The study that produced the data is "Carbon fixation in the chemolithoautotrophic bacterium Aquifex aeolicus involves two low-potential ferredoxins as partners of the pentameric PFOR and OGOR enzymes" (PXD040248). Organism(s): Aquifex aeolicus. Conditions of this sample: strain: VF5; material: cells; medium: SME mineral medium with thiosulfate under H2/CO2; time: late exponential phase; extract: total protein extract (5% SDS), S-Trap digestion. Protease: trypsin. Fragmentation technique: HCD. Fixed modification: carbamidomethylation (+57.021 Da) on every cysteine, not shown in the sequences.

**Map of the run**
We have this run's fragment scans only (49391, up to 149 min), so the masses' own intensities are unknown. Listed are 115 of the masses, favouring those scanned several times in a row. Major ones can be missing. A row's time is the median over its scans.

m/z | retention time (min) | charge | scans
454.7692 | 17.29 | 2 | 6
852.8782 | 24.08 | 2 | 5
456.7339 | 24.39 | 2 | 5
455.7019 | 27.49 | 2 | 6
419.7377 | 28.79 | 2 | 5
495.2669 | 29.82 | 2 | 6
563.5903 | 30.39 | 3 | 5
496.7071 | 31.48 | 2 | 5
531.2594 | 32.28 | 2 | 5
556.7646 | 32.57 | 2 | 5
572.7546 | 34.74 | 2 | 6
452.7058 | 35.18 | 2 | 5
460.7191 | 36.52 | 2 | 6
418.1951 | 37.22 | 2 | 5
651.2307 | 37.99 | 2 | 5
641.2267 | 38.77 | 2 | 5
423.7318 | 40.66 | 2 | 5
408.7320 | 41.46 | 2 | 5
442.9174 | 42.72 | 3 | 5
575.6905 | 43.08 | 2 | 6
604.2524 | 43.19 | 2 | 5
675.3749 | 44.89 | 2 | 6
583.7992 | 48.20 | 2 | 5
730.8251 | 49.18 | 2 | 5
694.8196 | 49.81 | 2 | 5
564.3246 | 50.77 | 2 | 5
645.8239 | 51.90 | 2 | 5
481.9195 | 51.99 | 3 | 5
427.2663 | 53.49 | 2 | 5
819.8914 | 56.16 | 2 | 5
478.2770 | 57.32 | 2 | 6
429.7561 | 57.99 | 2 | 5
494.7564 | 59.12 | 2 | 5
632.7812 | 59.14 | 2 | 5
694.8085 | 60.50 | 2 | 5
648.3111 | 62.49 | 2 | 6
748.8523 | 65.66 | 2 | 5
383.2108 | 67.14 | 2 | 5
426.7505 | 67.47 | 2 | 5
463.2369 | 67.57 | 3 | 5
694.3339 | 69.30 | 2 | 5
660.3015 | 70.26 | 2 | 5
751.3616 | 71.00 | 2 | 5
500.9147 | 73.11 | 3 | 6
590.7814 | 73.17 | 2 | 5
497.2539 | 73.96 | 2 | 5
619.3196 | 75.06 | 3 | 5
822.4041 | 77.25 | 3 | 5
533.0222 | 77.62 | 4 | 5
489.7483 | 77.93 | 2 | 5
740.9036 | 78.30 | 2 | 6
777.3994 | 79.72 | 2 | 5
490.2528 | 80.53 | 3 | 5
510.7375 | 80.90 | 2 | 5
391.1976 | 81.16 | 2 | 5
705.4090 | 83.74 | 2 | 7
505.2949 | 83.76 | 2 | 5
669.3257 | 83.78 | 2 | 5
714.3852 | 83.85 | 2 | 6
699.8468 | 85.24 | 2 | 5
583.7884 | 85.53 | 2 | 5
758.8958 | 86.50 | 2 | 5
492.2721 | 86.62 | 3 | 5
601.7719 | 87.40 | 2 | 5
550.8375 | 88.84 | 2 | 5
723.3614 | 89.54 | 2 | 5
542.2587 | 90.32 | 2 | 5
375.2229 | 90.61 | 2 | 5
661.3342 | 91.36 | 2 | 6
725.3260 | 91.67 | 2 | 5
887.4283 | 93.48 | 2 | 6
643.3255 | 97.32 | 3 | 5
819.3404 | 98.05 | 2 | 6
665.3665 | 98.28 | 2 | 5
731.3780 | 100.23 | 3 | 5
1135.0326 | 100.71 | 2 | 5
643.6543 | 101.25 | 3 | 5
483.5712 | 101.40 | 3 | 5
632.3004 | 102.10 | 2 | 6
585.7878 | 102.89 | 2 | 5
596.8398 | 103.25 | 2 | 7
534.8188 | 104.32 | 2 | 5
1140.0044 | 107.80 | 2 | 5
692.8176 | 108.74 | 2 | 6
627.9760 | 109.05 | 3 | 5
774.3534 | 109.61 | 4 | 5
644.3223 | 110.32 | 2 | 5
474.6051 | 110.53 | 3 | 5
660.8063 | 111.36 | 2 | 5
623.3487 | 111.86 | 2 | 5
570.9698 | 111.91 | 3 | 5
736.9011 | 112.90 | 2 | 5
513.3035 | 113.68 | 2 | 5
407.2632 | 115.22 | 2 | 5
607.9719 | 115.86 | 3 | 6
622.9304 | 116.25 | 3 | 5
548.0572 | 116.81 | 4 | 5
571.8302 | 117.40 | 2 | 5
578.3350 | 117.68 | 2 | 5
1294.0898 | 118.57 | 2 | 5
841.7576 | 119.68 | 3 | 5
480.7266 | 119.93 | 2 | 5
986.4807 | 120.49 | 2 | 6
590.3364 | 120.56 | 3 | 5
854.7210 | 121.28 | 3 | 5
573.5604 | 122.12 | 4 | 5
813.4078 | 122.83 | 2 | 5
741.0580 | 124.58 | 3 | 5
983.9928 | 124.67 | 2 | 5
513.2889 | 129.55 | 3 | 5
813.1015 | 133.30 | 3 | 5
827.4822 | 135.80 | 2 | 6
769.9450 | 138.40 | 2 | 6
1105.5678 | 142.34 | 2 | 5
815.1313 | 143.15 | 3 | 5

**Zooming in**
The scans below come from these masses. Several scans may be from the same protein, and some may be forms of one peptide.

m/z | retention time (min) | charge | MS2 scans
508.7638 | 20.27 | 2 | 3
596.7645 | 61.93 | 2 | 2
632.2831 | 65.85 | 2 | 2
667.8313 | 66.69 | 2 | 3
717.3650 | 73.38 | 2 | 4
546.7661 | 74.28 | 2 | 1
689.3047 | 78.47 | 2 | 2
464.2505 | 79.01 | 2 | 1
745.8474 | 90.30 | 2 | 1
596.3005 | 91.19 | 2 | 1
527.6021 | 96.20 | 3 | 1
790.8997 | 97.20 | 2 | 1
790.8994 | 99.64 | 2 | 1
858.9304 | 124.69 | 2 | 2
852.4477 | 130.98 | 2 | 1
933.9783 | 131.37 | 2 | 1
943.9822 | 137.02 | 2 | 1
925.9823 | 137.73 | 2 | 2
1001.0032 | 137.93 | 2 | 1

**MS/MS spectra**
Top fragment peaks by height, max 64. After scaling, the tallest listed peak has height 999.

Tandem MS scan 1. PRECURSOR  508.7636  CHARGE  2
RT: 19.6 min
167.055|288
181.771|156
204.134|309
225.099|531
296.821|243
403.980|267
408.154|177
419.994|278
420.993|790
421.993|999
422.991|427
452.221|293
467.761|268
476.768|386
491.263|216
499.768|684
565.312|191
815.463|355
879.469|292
Explained peaks: y2 +GK = 204.134 | y8 = 879.469 | b2 +HS = 225.099 | b4 +QV = 452.221 | b5 +I = 565.312 | y8-CH4SO = 815.463 | parent-CH4SO 2+ = 476.768 | parent-H2O 2+ = 499.768
Call: HSQVITM(+15.99)GK
Estimated probability: 0.99
From: Ferredoxin oxidoreductase gamma subunit (forG1, O67256)

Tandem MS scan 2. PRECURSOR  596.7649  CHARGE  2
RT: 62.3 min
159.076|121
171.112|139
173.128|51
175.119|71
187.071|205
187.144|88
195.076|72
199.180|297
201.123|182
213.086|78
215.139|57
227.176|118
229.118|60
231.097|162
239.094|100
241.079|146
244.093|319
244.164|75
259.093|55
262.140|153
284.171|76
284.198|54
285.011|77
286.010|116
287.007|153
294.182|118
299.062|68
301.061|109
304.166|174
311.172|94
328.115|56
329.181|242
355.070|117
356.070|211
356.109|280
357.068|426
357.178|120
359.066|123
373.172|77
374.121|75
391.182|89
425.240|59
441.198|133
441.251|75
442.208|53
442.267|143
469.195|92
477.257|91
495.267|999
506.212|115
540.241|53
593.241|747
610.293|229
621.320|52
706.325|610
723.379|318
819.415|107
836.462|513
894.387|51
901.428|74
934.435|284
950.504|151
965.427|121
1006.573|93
Explained peaks: y2 +DK = 262.140 | y3 +E = 391.182 | y4 +D = 506.212 | y5 +S = 593.241 | y6 +L = 706.325 | y7 +L = 819.415 | y8 +D = 934.435 | b2 +EE = 259.093 | b3 +D = 374.121 | y3-H2O = 373.172 | b2-H2O = 241.079 | b3-H2O = 356.109 | b4-H2O = 469.195 | a2 = 231.097
Call: EEDLLSDEDK
Estimated probability: 0.99
From: Ferredoxin oxidoreductase gamma subunit (forG1, O67256)

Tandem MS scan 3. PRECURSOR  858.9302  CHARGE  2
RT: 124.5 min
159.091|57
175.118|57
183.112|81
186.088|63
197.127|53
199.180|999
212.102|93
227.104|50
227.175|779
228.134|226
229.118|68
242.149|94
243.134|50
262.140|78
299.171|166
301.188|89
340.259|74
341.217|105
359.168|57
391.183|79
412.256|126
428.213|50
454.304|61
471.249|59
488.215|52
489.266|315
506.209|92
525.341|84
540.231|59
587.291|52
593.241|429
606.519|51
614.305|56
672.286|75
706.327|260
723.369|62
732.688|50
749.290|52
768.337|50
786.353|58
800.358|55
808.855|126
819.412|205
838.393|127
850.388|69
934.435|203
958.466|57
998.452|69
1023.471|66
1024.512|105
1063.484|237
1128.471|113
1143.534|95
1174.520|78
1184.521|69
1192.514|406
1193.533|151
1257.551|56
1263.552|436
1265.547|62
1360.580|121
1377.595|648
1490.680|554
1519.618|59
Against scan 2, this peptide measures about 524.33 Da heavier. Recurring here: scan 2's y2, y3, y4, y5, y6, y7 and y8.
Explained peaks: y2 +DK = 262.140 | y3 +E = 391.183 | y4 +D = 506.209 | y5 +S = 593.241 | y6 +L = 706.327 | y7 +L = 819.412 | y8 +D = 934.435 | y9 +E = 1063.484 | y10 +E = 1192.514 | y11 +A = 1263.552 | y12 +N = 1377.595 | y13 +I = 1490.680 | b2 +II = 227.175 | b3 +I = 340.259 | b4 +N = 454.304 | b5 +A = 525.341 | y10-H2O = 1174.520 | y12-NH3 = 1360.580 | a2 = 199.180 | internal NA = 186.088 | internal IN = 228.134 | internal DL = 229.118 | internal INA = 299.171 | internal IIN = 341.217 | internal IINA = 412.256 | internal INAE = 428.213
Call: IIINAEEDLLSDEDK
Estimated probability: 0.99
From: Ferredoxin oxidoreductase gamma subunit (forG1, O67256)

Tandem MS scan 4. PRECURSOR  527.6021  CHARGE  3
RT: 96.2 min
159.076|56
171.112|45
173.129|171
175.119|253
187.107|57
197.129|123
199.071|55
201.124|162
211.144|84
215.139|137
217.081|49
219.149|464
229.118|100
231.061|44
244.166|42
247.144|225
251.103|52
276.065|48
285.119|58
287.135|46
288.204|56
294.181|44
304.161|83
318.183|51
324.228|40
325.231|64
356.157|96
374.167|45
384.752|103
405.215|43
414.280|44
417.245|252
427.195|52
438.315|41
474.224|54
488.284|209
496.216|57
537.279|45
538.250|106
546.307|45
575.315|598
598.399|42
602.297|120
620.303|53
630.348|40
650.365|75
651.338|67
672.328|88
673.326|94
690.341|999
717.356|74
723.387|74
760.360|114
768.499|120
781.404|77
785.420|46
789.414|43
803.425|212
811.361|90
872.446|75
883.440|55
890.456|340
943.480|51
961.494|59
Explained peaks: y1 +R = 175.119 | y2 +E = 304.161 | y3 +I = 417.245 | y4 +A = 488.284 | y5 +S = 575.315 | y6 +D = 690.341 | y7 +L = 803.425 | y8 +S = 890.456 | y9 +A = 961.494 | b2 +FV = 247.144 | b3 +A = 318.183 | b4 +S = 405.215 | b7 +GGT = 620.303 | y2-NH3 = 287.135 | y6-H2O = 672.328 | y7-H2O = 785.420 | y8-H2O = 872.446 | y9-H2O = 943.480 | b7-H2O = 602.297 | b8-H2O = 673.326 | b9-H2O = 760.360 | a2 = 219.149 | internal AS = 159.076 | internal VA = 171.112 | internal SL-CO = 173.129 | internal SL = 201.124 | internal LD = 229.118
Call: FVASGGTASLDSAIER
Estimated probability: 0.99
From: Ferredoxin oxidoreductase gamma subunit (forG1, O67256)

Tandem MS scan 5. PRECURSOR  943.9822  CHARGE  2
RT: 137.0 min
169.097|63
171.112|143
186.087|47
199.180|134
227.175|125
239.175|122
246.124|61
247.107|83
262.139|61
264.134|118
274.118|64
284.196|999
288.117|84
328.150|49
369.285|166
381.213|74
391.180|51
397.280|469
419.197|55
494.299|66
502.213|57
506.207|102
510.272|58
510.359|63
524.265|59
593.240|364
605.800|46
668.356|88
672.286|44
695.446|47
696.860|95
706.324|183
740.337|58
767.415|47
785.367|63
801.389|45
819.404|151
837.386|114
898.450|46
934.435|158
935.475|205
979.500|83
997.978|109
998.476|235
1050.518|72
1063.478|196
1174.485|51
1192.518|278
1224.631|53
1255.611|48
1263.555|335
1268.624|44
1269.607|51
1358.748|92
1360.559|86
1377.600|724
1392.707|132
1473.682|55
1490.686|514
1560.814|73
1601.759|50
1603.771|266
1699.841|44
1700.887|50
Compared with scan 3, the neutral mass is about 170.10 Da heavier. Shared peaks include that scan's y6, y7, y8, y9, y10, y11, y12 and y13. Shifted by that mass: that scan's b2 to 397.280 (b4 here), b3 to 510.359 (b5 here), b5 to 695.446 (b7 here).
Explained peaks: y2 +DK = 262.139 | y3 +E = 391.180 | y4 +D = 506.207 | y5 +S = 593.240 | y6 +L = 706.324 | y7 +L = 819.404 | y8 +D = 934.435 | y9 +E = 1063.478 | y10 +E = 1192.518 | y11 +A = 1263.555 | y12 +N = 1377.600 | y13 +I = 1490.686 | y14 +I = 1603.771 | b2 +GL = 171.112 | b3 +I = 284.196 | b4 +I = 397.280 | b5 +I = 510.359 | b7 +NA = 695.446 | a4 = 369.285 | parent-NH3 2+ = 935.475 | internal NA = 186.087 | internal LI-CO = 199.180 | internal LI = 227.175
Call: GLIIINAEEDLLSDEDK
Estimated probability: 0.99
From: Ferredoxin oxidoreductase gamma subunit (forG1, O67256)

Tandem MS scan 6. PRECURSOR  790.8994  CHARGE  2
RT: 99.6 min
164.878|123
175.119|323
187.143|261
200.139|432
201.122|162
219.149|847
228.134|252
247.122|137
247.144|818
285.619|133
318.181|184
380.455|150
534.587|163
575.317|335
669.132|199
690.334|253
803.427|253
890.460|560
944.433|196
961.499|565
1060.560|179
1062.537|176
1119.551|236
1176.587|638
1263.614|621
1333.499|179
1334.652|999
The same neutral mass as scan 4, at another charge, but 3 min later. Shared peaks include scan 4's b2, b3, y1, y5, y6, y7, y8 and y9.
Explained peaks: y1 +R = 175.119 | y5 = 575.317 | y6 +D = 690.334 | y7 +L = 803.427 | y8 +S = 890.460 | y9 +A = 961.499 | y10 +T = 1062.537 | y11 +G = 1119.551 | y12 +G = 1176.587 | y13 +S = 1263.614 | y14 +A = 1334.652 | b2 +FV = 247.144 | b3 +A = 318.181 | a2 = 219.149 | internal SL = 201.122
Call: FVASGGTASLDSAIER
Estimated probability: 0.99
From: Ferredoxin oxidoreductase gamma subunit (forG1, O67256)

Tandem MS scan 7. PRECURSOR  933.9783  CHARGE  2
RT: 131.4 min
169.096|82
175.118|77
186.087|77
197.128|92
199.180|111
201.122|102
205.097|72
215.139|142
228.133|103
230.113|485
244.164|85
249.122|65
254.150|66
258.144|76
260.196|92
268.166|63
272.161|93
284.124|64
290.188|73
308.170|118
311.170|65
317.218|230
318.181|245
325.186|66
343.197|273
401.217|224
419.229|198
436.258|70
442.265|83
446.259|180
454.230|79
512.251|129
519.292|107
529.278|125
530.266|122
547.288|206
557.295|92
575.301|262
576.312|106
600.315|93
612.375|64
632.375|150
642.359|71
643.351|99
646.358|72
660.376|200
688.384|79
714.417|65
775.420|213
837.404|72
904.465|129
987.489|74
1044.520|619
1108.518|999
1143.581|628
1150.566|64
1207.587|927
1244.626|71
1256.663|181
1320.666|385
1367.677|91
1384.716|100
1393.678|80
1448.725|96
Explained peaks: y2 +IK = 260.196 | y3 +G = 317.218 | y4 +E = 446.259 | y5 +E = 575.301 | y6 +I = 688.384 | y7 +S = 775.420 | y8 +E = 904.465 | y10 +GM(+15.99) = 1108.518 | y11 +V = 1207.587 | y12 +I = 1320.666 | y13 +Q = 1448.725 | b2 +FG = 205.097 | b3 +I = 318.181 | b4 +T = 419.229 | b5 +Q = 547.288 | b6 +I = 660.376 | y5-H2O = 557.295 | y10-CH4SO = 1044.520 | y11-CH4SO = 1143.581 | y12-CH4SO = 1256.663 | b4-H2O = 401.217 | b5-H2O = 529.278 | b5-NH3 = 530.266 | b6-H2O = 642.359 | b6-NH3 = 643.351 | a3 = 290.188 | a5 = 519.292 | a6 = 632.375 | internal IT-H2O = 197.128 | internal SI = 201.122 | internal IT = 215.139 | internal TQ = 230.113 | internal GIT-H2O = 254.150 | internal GIT = 272.161 | internal ITQ-H2O = 325.186 | internal ITQ = 343.197 | internal TQIV = 442.265
Call: FGITQIVGM(+15.99)ESIEEGIK
Estimated probability: 0.99
From: Ferredoxin oxidoreductase gamma subunit (forG1, O67256)

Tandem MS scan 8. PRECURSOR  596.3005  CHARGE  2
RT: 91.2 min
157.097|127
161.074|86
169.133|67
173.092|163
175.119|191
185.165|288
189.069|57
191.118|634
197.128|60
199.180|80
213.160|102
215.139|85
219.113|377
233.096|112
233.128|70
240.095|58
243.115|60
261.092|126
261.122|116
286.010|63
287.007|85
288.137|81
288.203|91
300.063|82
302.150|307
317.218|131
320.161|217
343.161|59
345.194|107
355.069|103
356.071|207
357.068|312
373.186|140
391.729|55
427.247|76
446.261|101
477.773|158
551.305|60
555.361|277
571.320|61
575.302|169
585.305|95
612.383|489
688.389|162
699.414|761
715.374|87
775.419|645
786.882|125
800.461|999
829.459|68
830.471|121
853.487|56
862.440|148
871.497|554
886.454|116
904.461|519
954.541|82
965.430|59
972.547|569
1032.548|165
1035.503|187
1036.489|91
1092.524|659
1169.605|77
Compared with scan 7, the neutral mass is about 675.36 Da lighter. Shared peaks include that scan's y3, y4, y5, y6, y7 and y8.
Explained peaks: y3 +GIK = 317.218 | y4 +E = 446.261 | y5 +E = 575.302 | y6 +I = 688.389 | y7 +S = 775.419 | y8 +E = 904.461 | y9 +M = 1035.503 | y10 +G = 1092.524 | b2 +VG = 157.097 | b3 +M = 288.137 | y8-H2O = 886.454
Call: VGMESIEEGIK
Estimated probability: 0.99
From: Ferredoxin oxidoreductase gamma subunit (forG1, O67256)

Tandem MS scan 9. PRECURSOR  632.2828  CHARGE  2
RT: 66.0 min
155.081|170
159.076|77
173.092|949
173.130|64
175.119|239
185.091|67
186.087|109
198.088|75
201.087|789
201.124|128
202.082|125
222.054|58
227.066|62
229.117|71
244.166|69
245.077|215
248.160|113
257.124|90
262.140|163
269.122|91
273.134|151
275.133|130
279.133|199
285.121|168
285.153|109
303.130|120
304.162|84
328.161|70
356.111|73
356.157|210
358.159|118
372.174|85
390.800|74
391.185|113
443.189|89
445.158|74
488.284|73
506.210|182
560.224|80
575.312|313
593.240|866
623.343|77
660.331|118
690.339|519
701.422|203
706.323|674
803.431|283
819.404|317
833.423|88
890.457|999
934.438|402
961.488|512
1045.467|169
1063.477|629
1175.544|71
Compared with scan 2, the neutral mass is about 71.04 Da heavier. Shared peaks include that scan's y2, y3, y4, y5, y6, y7 and y8. Moved by the same mass: that scan's b3 to 445.158 (b4 here).
Explained peaks: y2 +DK = 262.140 | y3 +E = 391.185 | y4 +D = 506.210 | y5 +S = 593.240 | y6 +L = 706.323 | y7 +L = 819.404 | y8 +D = 934.438 | y9 +E = 1063.477 | b2 +AE = 201.087 | b4 +ED = 445.158 | y9-H2O = 1045.467 | a2 = 173.092 | internal LS-CO = 173.130 | internal LS = 201.124 | internal ED-H2O = 227.066 | internal DL = 229.117 | internal ED = 245.077 | internal EDL = 358.159
Call: AEEDLLSDEDK
Estimated probability: 0.99
From: Ferredoxin oxidoreductase gamma subunit (forG1, O67256)

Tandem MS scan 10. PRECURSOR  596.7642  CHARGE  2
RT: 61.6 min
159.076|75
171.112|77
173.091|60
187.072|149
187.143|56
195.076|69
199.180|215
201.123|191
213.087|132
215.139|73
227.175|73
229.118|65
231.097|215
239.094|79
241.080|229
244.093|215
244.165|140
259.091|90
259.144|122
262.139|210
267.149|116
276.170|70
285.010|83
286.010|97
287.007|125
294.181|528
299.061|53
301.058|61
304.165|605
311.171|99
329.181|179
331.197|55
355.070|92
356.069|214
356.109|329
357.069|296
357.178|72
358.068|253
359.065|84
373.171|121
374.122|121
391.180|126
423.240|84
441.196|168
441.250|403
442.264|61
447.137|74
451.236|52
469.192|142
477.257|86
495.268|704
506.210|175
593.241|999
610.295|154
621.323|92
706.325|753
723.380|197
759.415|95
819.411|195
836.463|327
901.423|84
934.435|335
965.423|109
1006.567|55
The same precursor as scan 2. Recurring here: that scan's b3, y2, y3, y4, y5, y6, y7 and y8.
Explained peaks: y2 +DK = 262.139 | y3 +E = 391.180 | y4 +D = 506.210 | y5 +S = 593.241 | y6 +L = 706.325 | y7 +L = 819.411 | y8 +D = 934.435 | b2 +EE = 259.091 | b3 +D = 374.122 | y3-H2O = 373.171 | b2-H2O = 241.080 | b3-H2O = 356.109 | b4-H2O = 469.192 | a2 = 231.097 | internal SDED = 447.137
Call: EEDLLSDEDK
Estimated probability: 0.99
From: Ferredoxin oxidoreductase gamma subunit (forG1, O67256)

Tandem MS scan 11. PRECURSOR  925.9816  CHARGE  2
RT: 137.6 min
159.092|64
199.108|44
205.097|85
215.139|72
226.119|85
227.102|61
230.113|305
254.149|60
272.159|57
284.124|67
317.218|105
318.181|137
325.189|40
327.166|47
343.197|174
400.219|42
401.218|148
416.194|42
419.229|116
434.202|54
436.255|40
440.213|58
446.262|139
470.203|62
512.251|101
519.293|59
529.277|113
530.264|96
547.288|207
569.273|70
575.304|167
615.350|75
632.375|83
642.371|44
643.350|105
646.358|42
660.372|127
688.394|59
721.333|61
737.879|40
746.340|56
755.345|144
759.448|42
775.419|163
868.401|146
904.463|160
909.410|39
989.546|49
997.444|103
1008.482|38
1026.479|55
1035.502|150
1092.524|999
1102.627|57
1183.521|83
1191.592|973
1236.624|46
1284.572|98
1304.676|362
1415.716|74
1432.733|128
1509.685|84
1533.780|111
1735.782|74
Against scan 7, the neutral mass is about 15.99 Da lighter. Shared peaks include that scan's b5, b6, y3, y4, y5, y6, y7 and y8. Moved by the same mass: that scan's y10 to 1092.524, y11 to 1191.592, y12 to 1304.676, y13 to 1432.733.
Explained peaks: y3 +GIK = 317.218 | y4 +E = 446.262 | y5 +E = 575.304 | y6 +I = 688.394 | y7 +S = 775.419 | y8 +E = 904.463 | y9 +M = 1035.502 | y10 +G = 1092.524 | y11 +V = 1191.592 | y12 +I = 1304.676 | y13 +Q = 1432.733 | y14 +T = 1533.780 | b2 +FG = 205.097 | b3 +I = 318.181 | b4 +T = 419.229 | b5 +Q = 547.288 | b6 +I = 660.372 | y13-NH3 = 1415.716 | b4-H2O = 401.218 | b5-H2O = 529.277 | b5-NH3 = 530.264 | b6-NH3 = 643.350 | a5 = 519.293 | a6 = 632.375 | internal IT = 215.139 | internal TQ = 230.113 | internal GIT-H2O = 254.149 | internal GIT = 272.159 | internal ITQ-H2O = 325.189 | internal ITQ = 343.197 | internal GITQ = 400.219
Call: FGITQIVGMESIEEGIK
Estimated probability: 0.99
From: Ferredoxin oxidoreductase gamma subunit (forG1, O67256)

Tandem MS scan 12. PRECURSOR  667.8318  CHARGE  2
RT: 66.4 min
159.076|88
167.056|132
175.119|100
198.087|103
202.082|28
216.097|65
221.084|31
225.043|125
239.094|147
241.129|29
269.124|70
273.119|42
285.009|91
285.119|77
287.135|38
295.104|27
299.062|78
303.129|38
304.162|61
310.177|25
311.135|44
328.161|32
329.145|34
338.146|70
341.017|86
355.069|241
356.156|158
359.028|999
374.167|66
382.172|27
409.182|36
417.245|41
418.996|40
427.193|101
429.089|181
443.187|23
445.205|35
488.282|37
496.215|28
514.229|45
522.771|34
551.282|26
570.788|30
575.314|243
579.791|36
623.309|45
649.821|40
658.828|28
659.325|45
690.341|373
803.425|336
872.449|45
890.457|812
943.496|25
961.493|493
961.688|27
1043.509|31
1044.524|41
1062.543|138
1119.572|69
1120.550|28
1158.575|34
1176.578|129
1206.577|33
Compared with scan 6, this peptide measures about 246.14 Da lighter. Shared peaks include that scan's y5, y6, y7, y8, y9, y10, y11 and y12.
Explained peaks: y1 +R = 175.119 | y2 +E = 304.162 | y3 +I = 417.245 | y4 +A = 488.282 | y5 +S = 575.314 | y6 +D = 690.341 | y7 +L = 803.425 | y8 +S = 890.457 | y9 +A = 961.493 | y10 +T = 1062.543 | y11 +G = 1119.572 | y12 +G = 1176.578 | b2 +AS = 159.076 | b3 +G = 216.097 | b4 +G = 273.119 | b5 +T = 374.167 | b6 +A = 445.205 | y2-NH3 = 287.135 | y8-H2O = 872.449 | y10-H2O = 1044.524 | y10-H2O 2+ = 522.771 | y11-H2O 2+ = 551.282 | y12-H2O = 1158.575 | y12-H2O 2+ = 579.791 | y13-H2O 2+ = 623.309 | b3-H2O = 198.087 | b5-H2O = 356.156 | b6-H2O = 427.193 | b7-H2O = 514.229 | parent-H2O 2+ = 658.828 | internal SGG = 202.082 | internal SGGT = 303.129 | parent-H2O 2+ M+1 = 659.325
Call: ASGGTASLDSAIER
Estimated probability: 0.99
From: Ferredoxin oxidoreductase gamma subunit (forG1, O67256)

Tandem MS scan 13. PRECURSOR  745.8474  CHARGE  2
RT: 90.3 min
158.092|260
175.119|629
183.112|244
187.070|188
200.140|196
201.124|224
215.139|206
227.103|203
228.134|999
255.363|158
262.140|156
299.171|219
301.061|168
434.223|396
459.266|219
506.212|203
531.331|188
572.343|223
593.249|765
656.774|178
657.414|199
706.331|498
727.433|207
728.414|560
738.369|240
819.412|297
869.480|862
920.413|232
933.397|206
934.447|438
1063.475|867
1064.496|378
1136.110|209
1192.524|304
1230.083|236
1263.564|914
Compared with scan 3, the neutral mass is about 226.17 Da lighter. The peaks in common include scan 3's y4, y5, y6, y7, y8, y9, y10 and y11. Shifted by that mass: that scan's b4 to 228.134 (b2 here), b5 to 299.171 (b3 here).
Explained peaks: y2 +DK = 262.140 | y4 +DE = 506.212 | y5 +S = 593.249 | y6 +L = 706.331 | y7 +L = 819.412 | y8 +D = 934.447 | y9 +E = 1063.475 | y10 +E = 1192.524 | y11 +A = 1263.564 | b2 +IN = 228.134 | b3 +A = 299.171 | a2 = 200.140 | internal LS-H2O = 183.112 | internal LS = 201.124
Call: INAEEDLLSDEDK
Estimated probability: 0.99
From: Ferredoxin oxidoreductase gamma subunit (forG1, O67256)

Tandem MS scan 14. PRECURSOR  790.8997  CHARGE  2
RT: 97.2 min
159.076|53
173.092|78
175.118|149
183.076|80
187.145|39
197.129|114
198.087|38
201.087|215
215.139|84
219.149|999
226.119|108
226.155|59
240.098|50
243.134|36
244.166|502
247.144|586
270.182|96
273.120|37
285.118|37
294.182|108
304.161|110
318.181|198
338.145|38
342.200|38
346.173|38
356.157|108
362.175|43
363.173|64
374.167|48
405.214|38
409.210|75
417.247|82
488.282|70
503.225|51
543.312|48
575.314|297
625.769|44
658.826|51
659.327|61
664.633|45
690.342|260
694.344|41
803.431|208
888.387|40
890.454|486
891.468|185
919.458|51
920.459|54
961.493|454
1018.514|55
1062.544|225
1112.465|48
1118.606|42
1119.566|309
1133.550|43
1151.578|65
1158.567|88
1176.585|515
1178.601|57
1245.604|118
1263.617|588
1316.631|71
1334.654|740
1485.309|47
Same neutral mass as scan 4, in a different charge state. Shared peaks include that scan's y2, y3, y4, y5, y6, y7, y8 and y9.
Explained peaks: y1 +R = 175.118 | y2 +E = 304.161 | y3 +I = 417.247 | y4 +A = 488.282 | y5 +S = 575.314 | y6 +D = 690.342 | y7 +L = 803.431 | y8 +S = 890.454 | y9 +A = 961.493 | y10 +T = 1062.544 | y11 +G = 1119.566 | y12 +G = 1176.585 | y13 +S = 1263.617 | y14 +A = 1334.654 | b2 +FV = 247.144 | b3 +A = 318.181 | b4 +S = 405.214 | y12-H2O = 1158.567 | y13-H2O = 1245.604 | y14-H2O = 1316.631 | y14-H2O 2+ = 658.826 | a2 = 219.149 | internal AS = 159.076 | internal TA = 173.092 | internal IE-CO = 215.139 | internal IE = 243.134 | internal ASGG = 273.120 | y14-H2O 2+ M+1 = 659.327
Call: FVASGGTASLDSAIER
Estimated probability: 0.99
From: Ferredoxin oxidoreductase gamma subunit (forG1, O67256)

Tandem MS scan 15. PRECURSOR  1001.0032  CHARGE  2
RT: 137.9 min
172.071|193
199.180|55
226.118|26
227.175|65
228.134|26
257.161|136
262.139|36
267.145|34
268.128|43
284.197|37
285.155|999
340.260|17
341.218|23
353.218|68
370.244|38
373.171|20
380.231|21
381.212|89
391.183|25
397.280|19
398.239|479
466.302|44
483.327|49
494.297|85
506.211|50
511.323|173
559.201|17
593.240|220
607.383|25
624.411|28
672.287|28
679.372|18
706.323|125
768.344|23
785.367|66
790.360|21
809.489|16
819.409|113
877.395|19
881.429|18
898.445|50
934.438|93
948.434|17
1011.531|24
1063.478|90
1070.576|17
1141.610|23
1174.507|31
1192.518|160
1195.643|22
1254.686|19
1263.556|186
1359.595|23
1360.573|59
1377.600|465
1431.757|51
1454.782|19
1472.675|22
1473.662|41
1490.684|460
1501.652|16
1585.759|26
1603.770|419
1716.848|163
Against scan 5, this peptide measures about 114.04 Da heavier. Shared peaks include that scan's y7, y8, y9, y10, y11, y12, y13 and y14. Shifted by that mass: that scan's b2 to 285.155 (b3 here), b3 to 398.239 (b4 here), b4 to 511.323 (b5 here), b5 to 624.411 (b6 here), b7 to 809.489 (b8 here).
Explained peaks: y2 +DK = 262.139 | y3 +E = 391.183 | y4 +D = 506.211 | y5 +S = 593.240 | y6 +L = 706.323 | y7 +L = 819.409 | y8 +D = 934.438 | y9 +E = 1063.478 | y10 +E = 1192.518 | y11 +A = 1263.556 | y12 +N = 1377.600 | y13 +I = 1490.684 | y14 +I = 1603.770 | y15 +I = 1716.848 | b2 +NG = 172.071 | b3 +L = 285.155 | b4 +I = 398.239 | b5 +I = 511.323 | b6 +I = 624.411 | b8 +NA = 809.489 | y3-H2O = 373.171 | y10-H2O = 1174.507 | y12-H2O = 1359.595 | y12-NH3 = 1360.573 | y13-H2O = 1472.675 | y13-NH3 = 1473.662 | y14-H2O = 1585.759 | b3-H2O = 267.145 | b3-NH3 = 268.128 | b4-H2O = 380.231 | b4-NH3 = 381.212 | b5-NH3 = 494.297 | b6-NH3 = 607.383 | a3 = 257.161 | a4 = 370.244 | a5 = 483.327 | internal LI-CO = 199.180 | internal LI = 227.175 | internal IN = 228.134 | internal GLI = 284.197 | internal LII = 340.260 | internal IIN = 341.218 | internal GLII = 397.280
Call: NGLIIINAEEDLLSDEDK
Estimated probability: 0.99
From: Ferredoxin oxidoreductase gamma subunit (forG1, O67256)

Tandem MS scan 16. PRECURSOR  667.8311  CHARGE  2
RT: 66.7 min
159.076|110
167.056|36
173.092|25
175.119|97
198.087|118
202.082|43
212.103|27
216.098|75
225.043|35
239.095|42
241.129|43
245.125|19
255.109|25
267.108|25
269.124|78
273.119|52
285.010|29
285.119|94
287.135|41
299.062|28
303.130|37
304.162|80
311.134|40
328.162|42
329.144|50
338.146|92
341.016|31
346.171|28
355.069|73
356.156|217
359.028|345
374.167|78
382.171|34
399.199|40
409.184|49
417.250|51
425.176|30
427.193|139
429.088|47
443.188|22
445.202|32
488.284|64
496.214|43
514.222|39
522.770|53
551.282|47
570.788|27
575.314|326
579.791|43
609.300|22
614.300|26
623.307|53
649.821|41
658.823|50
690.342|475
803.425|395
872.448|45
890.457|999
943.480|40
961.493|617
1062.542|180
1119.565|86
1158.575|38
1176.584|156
Same precursor as scan 12 and at about the same time. Recurring here: that scan's y5, y6, y7, y8, y9, y10, y11 and y12.
Explained peaks: y1 +R = 175.119 | y2 +E = 304.162 | y3 +I = 417.250 | y4 +A = 488.284 | y5 +S = 575.314 | y6 +D = 690.342 | y7 +L = 803.425 | y8 +S = 890.457 | y9 +A = 961.493 | y10 +T = 1062.542 | y11 +G = 1119.565 | y12 +G = 1176.584 | b2 +AS = 159.076 | b3 +G = 216.098 | b4 +G = 273.119 | b5 +T = 374.167 | b6 +A = 445.202 | y2-NH3 = 287.135 | y8-H2O = 872.448 | y9-H2O = 943.480 | y10-H2O 2+ = 522.770 | y11-H2O 2+ = 551.282 | y12-H2O = 1158.575 | y12-H2O 2+ = 579.791 | y13-H2O 2+ = 623.307 | b3-H2O = 198.087 | b4-H2O = 255.109 | b5-H2O = 356.156 | b6-H2O = 427.193 | b7-H2O = 514.222 | a4 = 245.125 | a5 = 346.171 | parent-H2O 2+ = 658.823 | internal TA = 173.092 | internal SGG = 202.082 | internal SGGT = 303.130
Call: ASGGTASLDSAIER
Estimated probability: 0.99
From: Ferredoxin oxidoreductase gamma subunit (forG1, O67256)

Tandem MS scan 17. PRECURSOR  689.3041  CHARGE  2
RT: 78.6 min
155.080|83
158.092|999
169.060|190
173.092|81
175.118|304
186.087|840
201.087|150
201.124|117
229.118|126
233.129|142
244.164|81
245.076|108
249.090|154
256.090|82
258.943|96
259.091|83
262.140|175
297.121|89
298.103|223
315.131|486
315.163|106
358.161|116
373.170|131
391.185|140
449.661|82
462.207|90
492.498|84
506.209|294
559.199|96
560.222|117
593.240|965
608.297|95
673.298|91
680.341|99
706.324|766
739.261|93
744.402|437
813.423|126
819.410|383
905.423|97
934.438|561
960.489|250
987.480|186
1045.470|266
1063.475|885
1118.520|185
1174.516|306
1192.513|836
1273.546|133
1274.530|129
Compared with scan 13, this peptide measures about 113.09 Da lighter. Shared peaks include that scan's y2, y4, y5, y6, y7, y8, y9 and y10. Shifted by that mass: scan 13's b3 to 186.087 (b2 here).
Explained peaks: y2 +DK = 262.140 | y3 +E = 391.185 | y4 +D = 506.209 | y5 +S = 593.240 | y6 +L = 706.324 | y7 +L = 819.410 | y8 +D = 934.438 | y9 +E = 1063.475 | y10 +E = 1192.513 | b2 +NA = 186.087 | b3 +E = 315.131 | b5 +ED = 559.199 | y3-H2O = 373.170 | y9-H2O = 1045.470 | y10-H2O = 1174.516 | b2-NH3 = 169.060 | b3-H2O = 297.121 | b3-NH3 = 298.103 | a2 = 158.092 | internal AE-CO = 173.092 | internal AE = 201.087 | internal LS = 201.124 | internal DL = 229.118 | internal ED = 245.076 | internal EE = 259.091 | internal EDL = 358.161
Call: NAEEDLLSDEDK
Estimated probability: 0.99
From: Ferredoxin oxidoreductase gamma subunit (forG1, O67256)

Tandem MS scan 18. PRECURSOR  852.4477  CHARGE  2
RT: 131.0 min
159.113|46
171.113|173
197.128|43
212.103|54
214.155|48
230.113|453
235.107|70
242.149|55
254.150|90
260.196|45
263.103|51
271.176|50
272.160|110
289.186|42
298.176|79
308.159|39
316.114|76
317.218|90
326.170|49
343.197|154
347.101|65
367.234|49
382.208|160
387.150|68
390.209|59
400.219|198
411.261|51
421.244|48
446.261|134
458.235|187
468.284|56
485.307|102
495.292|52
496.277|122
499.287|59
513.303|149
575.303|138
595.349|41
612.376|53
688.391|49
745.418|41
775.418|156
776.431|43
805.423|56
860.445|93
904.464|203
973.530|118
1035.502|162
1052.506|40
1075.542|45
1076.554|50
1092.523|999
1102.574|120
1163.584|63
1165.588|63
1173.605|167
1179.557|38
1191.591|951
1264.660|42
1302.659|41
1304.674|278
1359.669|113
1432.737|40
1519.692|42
Relative to scan 11, the neutral mass is about 147.07 Da lighter. The peaks in common include that scan's y6, y7, y8, y9, y10, y11, y12 and y13. Moved by the same mass: that scan's b3 to 171.113 (b2 here), b4 to 272.160 (b3 here), b5 to 400.219 (b4 here), b6 to 513.303 (b5 here).
Explained peaks: y2 +IK = 260.196 | y3 +G = 317.218 | y4 +E = 446.261 | y5 +E = 575.303 | y6 +I = 688.391 | y7 +S = 775.418 | y8 +E = 904.464 | y9 +M = 1035.502 | y10 +G = 1092.523 | y11 +V = 1191.591 | y12 +I = 1304.674 | y13 +Q = 1432.737 | b2 +GI = 171.113 | b3 +T = 272.160 | b4 +Q = 400.219 | b5 +I = 513.303 | b6 +V = 612.376 | b3-H2O = 254.150 | b4-H2O = 382.208 | b5-H2O = 495.292 | b5-NH3 = 496.277 | b6-NH3 = 595.349 | a5 = 485.307 | internal TQ-H2O = 212.103 | internal QI-CO = 214.155 | internal TQ = 230.113 | internal QI = 242.149 | internal EEG = 316.114 | internal ITQ = 343.197
Call: GITQIVGMESIEEGIK
Estimated probability: 0.99
From: Ferredoxin oxidoreductase gamma subunit (forG1, O67256)

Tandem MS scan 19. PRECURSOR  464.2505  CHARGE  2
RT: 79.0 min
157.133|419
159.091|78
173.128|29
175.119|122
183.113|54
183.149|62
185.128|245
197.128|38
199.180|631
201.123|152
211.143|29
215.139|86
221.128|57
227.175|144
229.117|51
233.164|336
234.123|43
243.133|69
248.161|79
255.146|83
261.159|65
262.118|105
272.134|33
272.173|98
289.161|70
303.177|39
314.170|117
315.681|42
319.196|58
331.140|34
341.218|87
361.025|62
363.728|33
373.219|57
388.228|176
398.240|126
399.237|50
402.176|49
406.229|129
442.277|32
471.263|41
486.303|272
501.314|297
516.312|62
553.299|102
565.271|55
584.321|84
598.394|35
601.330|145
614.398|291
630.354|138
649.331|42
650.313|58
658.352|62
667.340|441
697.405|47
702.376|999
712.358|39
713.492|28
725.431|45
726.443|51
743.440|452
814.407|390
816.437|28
Explained peaks: y2 +TK = 248.161 | y3 +A = 319.196 | y4 +S = 406.229 | y5 +F = 553.299 | y6 +N = 667.340 | y7 +F = 814.407 | b2 +IF = 261.159 | y6-H2O = 649.331 | y6-NH3 = 650.313 | a2 = 233.164
Call: IFNFSATK
Estimated probability: 0.99
From: Ferredoxin oxidoreductase gamma subunit (forG1, O67256)
Another precursor seems to contribute: ALEIIVNR (2+, m/z 464.28): y1 = 175.119 | b2 = 185.128 | y2 = 289.161 | b3 = 314.170 | y3 = 388.228 | y4 = 501.314 | y5 = 614.398 | y6 = 743.440

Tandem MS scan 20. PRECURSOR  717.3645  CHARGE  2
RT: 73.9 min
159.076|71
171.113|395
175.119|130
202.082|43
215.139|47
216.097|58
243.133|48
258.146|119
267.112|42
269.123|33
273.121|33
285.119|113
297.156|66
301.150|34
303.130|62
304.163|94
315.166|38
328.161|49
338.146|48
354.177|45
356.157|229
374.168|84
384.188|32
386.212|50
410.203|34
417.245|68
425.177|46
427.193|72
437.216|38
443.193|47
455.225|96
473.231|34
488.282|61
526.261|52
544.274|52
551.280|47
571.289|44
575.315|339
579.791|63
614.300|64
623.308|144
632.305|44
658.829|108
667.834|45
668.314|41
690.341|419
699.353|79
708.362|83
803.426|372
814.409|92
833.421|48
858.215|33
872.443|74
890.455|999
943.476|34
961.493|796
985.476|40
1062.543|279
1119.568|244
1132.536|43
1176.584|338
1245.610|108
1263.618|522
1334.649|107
Compared with scan 12, the neutral mass is about 99.07 Da heavier. The peaks in common include scan 12's y5, y6, y7, y8, y9, y10, y11 and y12. Shifted by that mass: that scan's b2 to 258.146 (b3 here), b3 to 315.166 (b4 here), b5 to 473.231 (b6 here), b6 to 544.274 (b7 here).
Explained peaks: y1 +R = 175.119 | y2 +E = 304.163 | y3 +I = 417.245 | y4 +A = 488.282 | y5 +S = 575.315 | y6 +D = 690.341 | y7 +L = 803.426 | y8 +S = 890.455 | y9 +A = 961.493 | y10 +T = 1062.543 | y11 +G = 1119.568 | y12 +G = 1176.584 | y13 +S = 1263.618 | y13 2+ = 632.305 | y14 +A = 1334.649 | y14 2+ = 667.834 | b2 +VA = 171.113 | b3 +S = 258.146 | b4 +G = 315.166 | b6 +GT = 473.231 | b7 +A = 544.274 | y8-H2O = 872.443 | y8-NH3 2+ = 437.216 | y9-H2O = 943.476 | y11-H2O 2+ = 551.280 | y12-H2O 2+ = 579.791 | y13-H2O = 1245.610 | y13-H2O 2+ = 623.308 | y14-H2O 2+ = 658.829 | b4-H2O = 297.156 | b5-H2O = 354.177 | b6-H2O = 455.225 | b7-H2O = 526.261 | parent-H2O 2+ = 708.362 | internal AS = 159.076 | internal SGG = 202.082 | internal IE-CO = 215.139 | internal ASG = 216.097 | internal IE = 243.133 | internal ASGG = 273.121 | internal SGGT = 303.130
Call: VASGGTASLDSAIER
Estimated probability: 0.99
From: Ferredoxin oxidoreductase gamma subunit (forG1, O67256)

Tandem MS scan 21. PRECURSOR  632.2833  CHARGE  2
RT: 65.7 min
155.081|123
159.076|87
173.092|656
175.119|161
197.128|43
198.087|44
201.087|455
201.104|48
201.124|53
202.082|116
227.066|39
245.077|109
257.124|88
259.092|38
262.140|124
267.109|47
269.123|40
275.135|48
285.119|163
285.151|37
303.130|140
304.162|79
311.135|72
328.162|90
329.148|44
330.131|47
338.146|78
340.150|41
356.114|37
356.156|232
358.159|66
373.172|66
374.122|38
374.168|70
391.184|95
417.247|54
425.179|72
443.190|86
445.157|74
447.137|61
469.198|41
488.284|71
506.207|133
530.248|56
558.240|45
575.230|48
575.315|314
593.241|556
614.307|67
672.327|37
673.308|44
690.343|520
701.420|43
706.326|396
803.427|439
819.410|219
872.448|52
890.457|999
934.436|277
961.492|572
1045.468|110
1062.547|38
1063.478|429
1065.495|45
The same precursor as scan 9 and at about the same time. Recurring here: scan 9's y2, y3, y4, y5, y6, y7, y8 and y9.
Explained peaks: y2 +DK = 262.140 | y3 +E = 391.184 | y4 +D = 506.207 | y5 +S = 593.241 | y6 +L = 706.326 | y7 +L = 819.410 | y8 +D = 934.436 | y9 +E = 1063.478 | b2 +AE = 201.087 | b3 +E = 330.131 | b4 +D = 445.157 | b5 +L = 558.240 | y3-H2O = 373.172 | y5-H2O = 575.230 | y9-H2O = 1045.468 | a2 = 173.092 | a5 = 530.248 | internal EDL-H2O = 340.150 | internal EDL = 358.159 | internal EED = 374.122 | internal SDED = 447.137
Call: AEEDLLSDEDK
Estimated probability: 0.99
From: Ferredoxin oxidoreductase gamma subunit (forG1, O67256)

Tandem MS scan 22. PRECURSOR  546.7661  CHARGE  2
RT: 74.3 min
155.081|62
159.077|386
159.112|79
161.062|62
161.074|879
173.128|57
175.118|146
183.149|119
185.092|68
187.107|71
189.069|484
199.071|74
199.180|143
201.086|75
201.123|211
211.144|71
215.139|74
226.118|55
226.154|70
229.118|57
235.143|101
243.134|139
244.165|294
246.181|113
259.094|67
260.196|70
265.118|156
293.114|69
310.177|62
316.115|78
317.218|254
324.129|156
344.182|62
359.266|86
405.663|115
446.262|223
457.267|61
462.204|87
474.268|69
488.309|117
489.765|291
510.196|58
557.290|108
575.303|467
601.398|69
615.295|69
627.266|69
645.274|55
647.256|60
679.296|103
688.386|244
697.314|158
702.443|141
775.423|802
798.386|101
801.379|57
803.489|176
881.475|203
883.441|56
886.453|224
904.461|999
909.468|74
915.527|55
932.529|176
Against scan 8, the neutral mass is about 99.07 Da lighter. The peaks in common include scan 8's y3, y4, y5, y6, y7 and y8. Shifted by that mass: that scan's b3 to 189.069 (b2 here).
Explained peaks: y2 +IK = 260.196 | y3 +G = 317.218 | y4 +E = 446.262 | y5 +E = 575.303 | y6 +I = 688.386 | y7 +S = 775.423 | y8 +E = 904.461 | b2 +GM = 189.069 | y5-H2O = 557.290 | y8-H2O = 886.453 | a2 = 161.074 | internal SI-CO = 173.128 | internal SI = 201.123 | internal IE-CO = 215.139 | internal IE = 243.134 | internal EE = 259.094 | internal EEG = 316.115
Call: GMESIEEGIK
Estimated probability: 0.99
From: Ferredoxin oxidoreductase gamma subunit (forG1, O67256)

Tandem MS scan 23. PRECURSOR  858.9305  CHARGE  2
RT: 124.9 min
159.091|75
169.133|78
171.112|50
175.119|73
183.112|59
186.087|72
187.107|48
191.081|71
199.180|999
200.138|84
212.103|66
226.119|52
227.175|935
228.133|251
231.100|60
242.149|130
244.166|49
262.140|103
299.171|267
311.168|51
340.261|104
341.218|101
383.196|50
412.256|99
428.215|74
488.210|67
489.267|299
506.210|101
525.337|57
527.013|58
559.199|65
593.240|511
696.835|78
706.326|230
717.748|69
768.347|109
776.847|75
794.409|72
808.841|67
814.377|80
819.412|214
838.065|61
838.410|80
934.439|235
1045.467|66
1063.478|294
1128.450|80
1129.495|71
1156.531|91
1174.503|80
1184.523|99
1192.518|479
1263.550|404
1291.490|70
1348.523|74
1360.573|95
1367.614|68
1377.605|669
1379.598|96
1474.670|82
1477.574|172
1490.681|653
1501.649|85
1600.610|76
The same precursor as scan 3 and at about the same time. The peaks in common include that scan's y6, y7, y8, y9, y10, y11, y12 and y13.
Explained peaks: y2 +DK = 262.140 | y4 +DE = 506.210 | y5 +S = 593.240 | y6 +L = 706.326 | y7 +L = 819.412 | y8 +D = 934.439 | y9 +E = 1063.478 | y10 +E = 1192.518 | y11 +A = 1263.550 | y12 +N = 1377.605 | y13 +I = 1490.681 | b2 +II = 227.175 | b3 +I = 340.261 | b5 +NA = 525.337 | y9-H2O = 1045.467 | y10-H2O = 1174.503 | y12-NH3 = 1360.573 | a2 = 199.180 | internal NA = 186.087 | internal IN-CO = 200.138 | internal IN = 228.133 | internal INA = 299.171 | internal IIN = 341.218 | internal IINA = 412.256 | internal INAE = 428.215
Call: IIINAEEDLLSDEDK
Estimated probability: 0.99
From: Ferredoxin oxidoreductase gamma subunit (forG1, O67256)

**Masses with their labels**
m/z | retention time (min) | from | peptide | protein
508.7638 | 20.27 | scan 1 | HSQVITM(+15.99)GK | forG1
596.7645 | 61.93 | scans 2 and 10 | EEDLLSDEDK | forG1
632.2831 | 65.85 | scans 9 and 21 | AEEDLLSDEDK | forG1
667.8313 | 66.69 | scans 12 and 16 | ASGGTASLDSAIER | forG1
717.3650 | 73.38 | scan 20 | VASGGTASLDSAIER | forG1
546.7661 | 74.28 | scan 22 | GMESIEEGIK | forG1
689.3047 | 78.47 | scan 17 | NAEEDLLSDEDK | forG1
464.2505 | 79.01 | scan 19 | IFNFSATK | forG1
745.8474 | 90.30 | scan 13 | INAEEDLLSDEDK | forG1
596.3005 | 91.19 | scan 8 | VGMESIEEGIK | forG1
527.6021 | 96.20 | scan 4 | FVASGGTASLDSAIER | forG1
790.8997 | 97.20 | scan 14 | FVASGGTASLDSAIER | forG1
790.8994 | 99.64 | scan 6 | FVASGGTASLDSAIER | forG1
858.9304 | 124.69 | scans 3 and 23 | IIINAEEDLLSDEDK | forG1
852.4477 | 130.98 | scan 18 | GITQIVGMESIEEGIK | forG1
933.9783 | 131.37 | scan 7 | FGITQIVGM(+15.99)ESIEEGIK | forG1
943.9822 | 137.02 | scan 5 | GLIIINAEEDLLSDEDK | forG1
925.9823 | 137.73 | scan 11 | FGITQIVGMESIEEGIK | forG1
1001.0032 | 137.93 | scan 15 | NGLIIINAEEDLLSDEDK | forG1

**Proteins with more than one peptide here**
- Scans 1, 2, 3, 4, 5, 6, 7, 8, 9, 10, 11, 12, 13, 14, 15, 16, 17, 18, 19, 20, 21, 22 and 23: 16 peptides of Ferredoxin oxidoreductase gamma subunit (forG1, O67256). These scans cover residues 81-89, 102-119, 129-136, 157-173 and 180-195 of its 241 residues.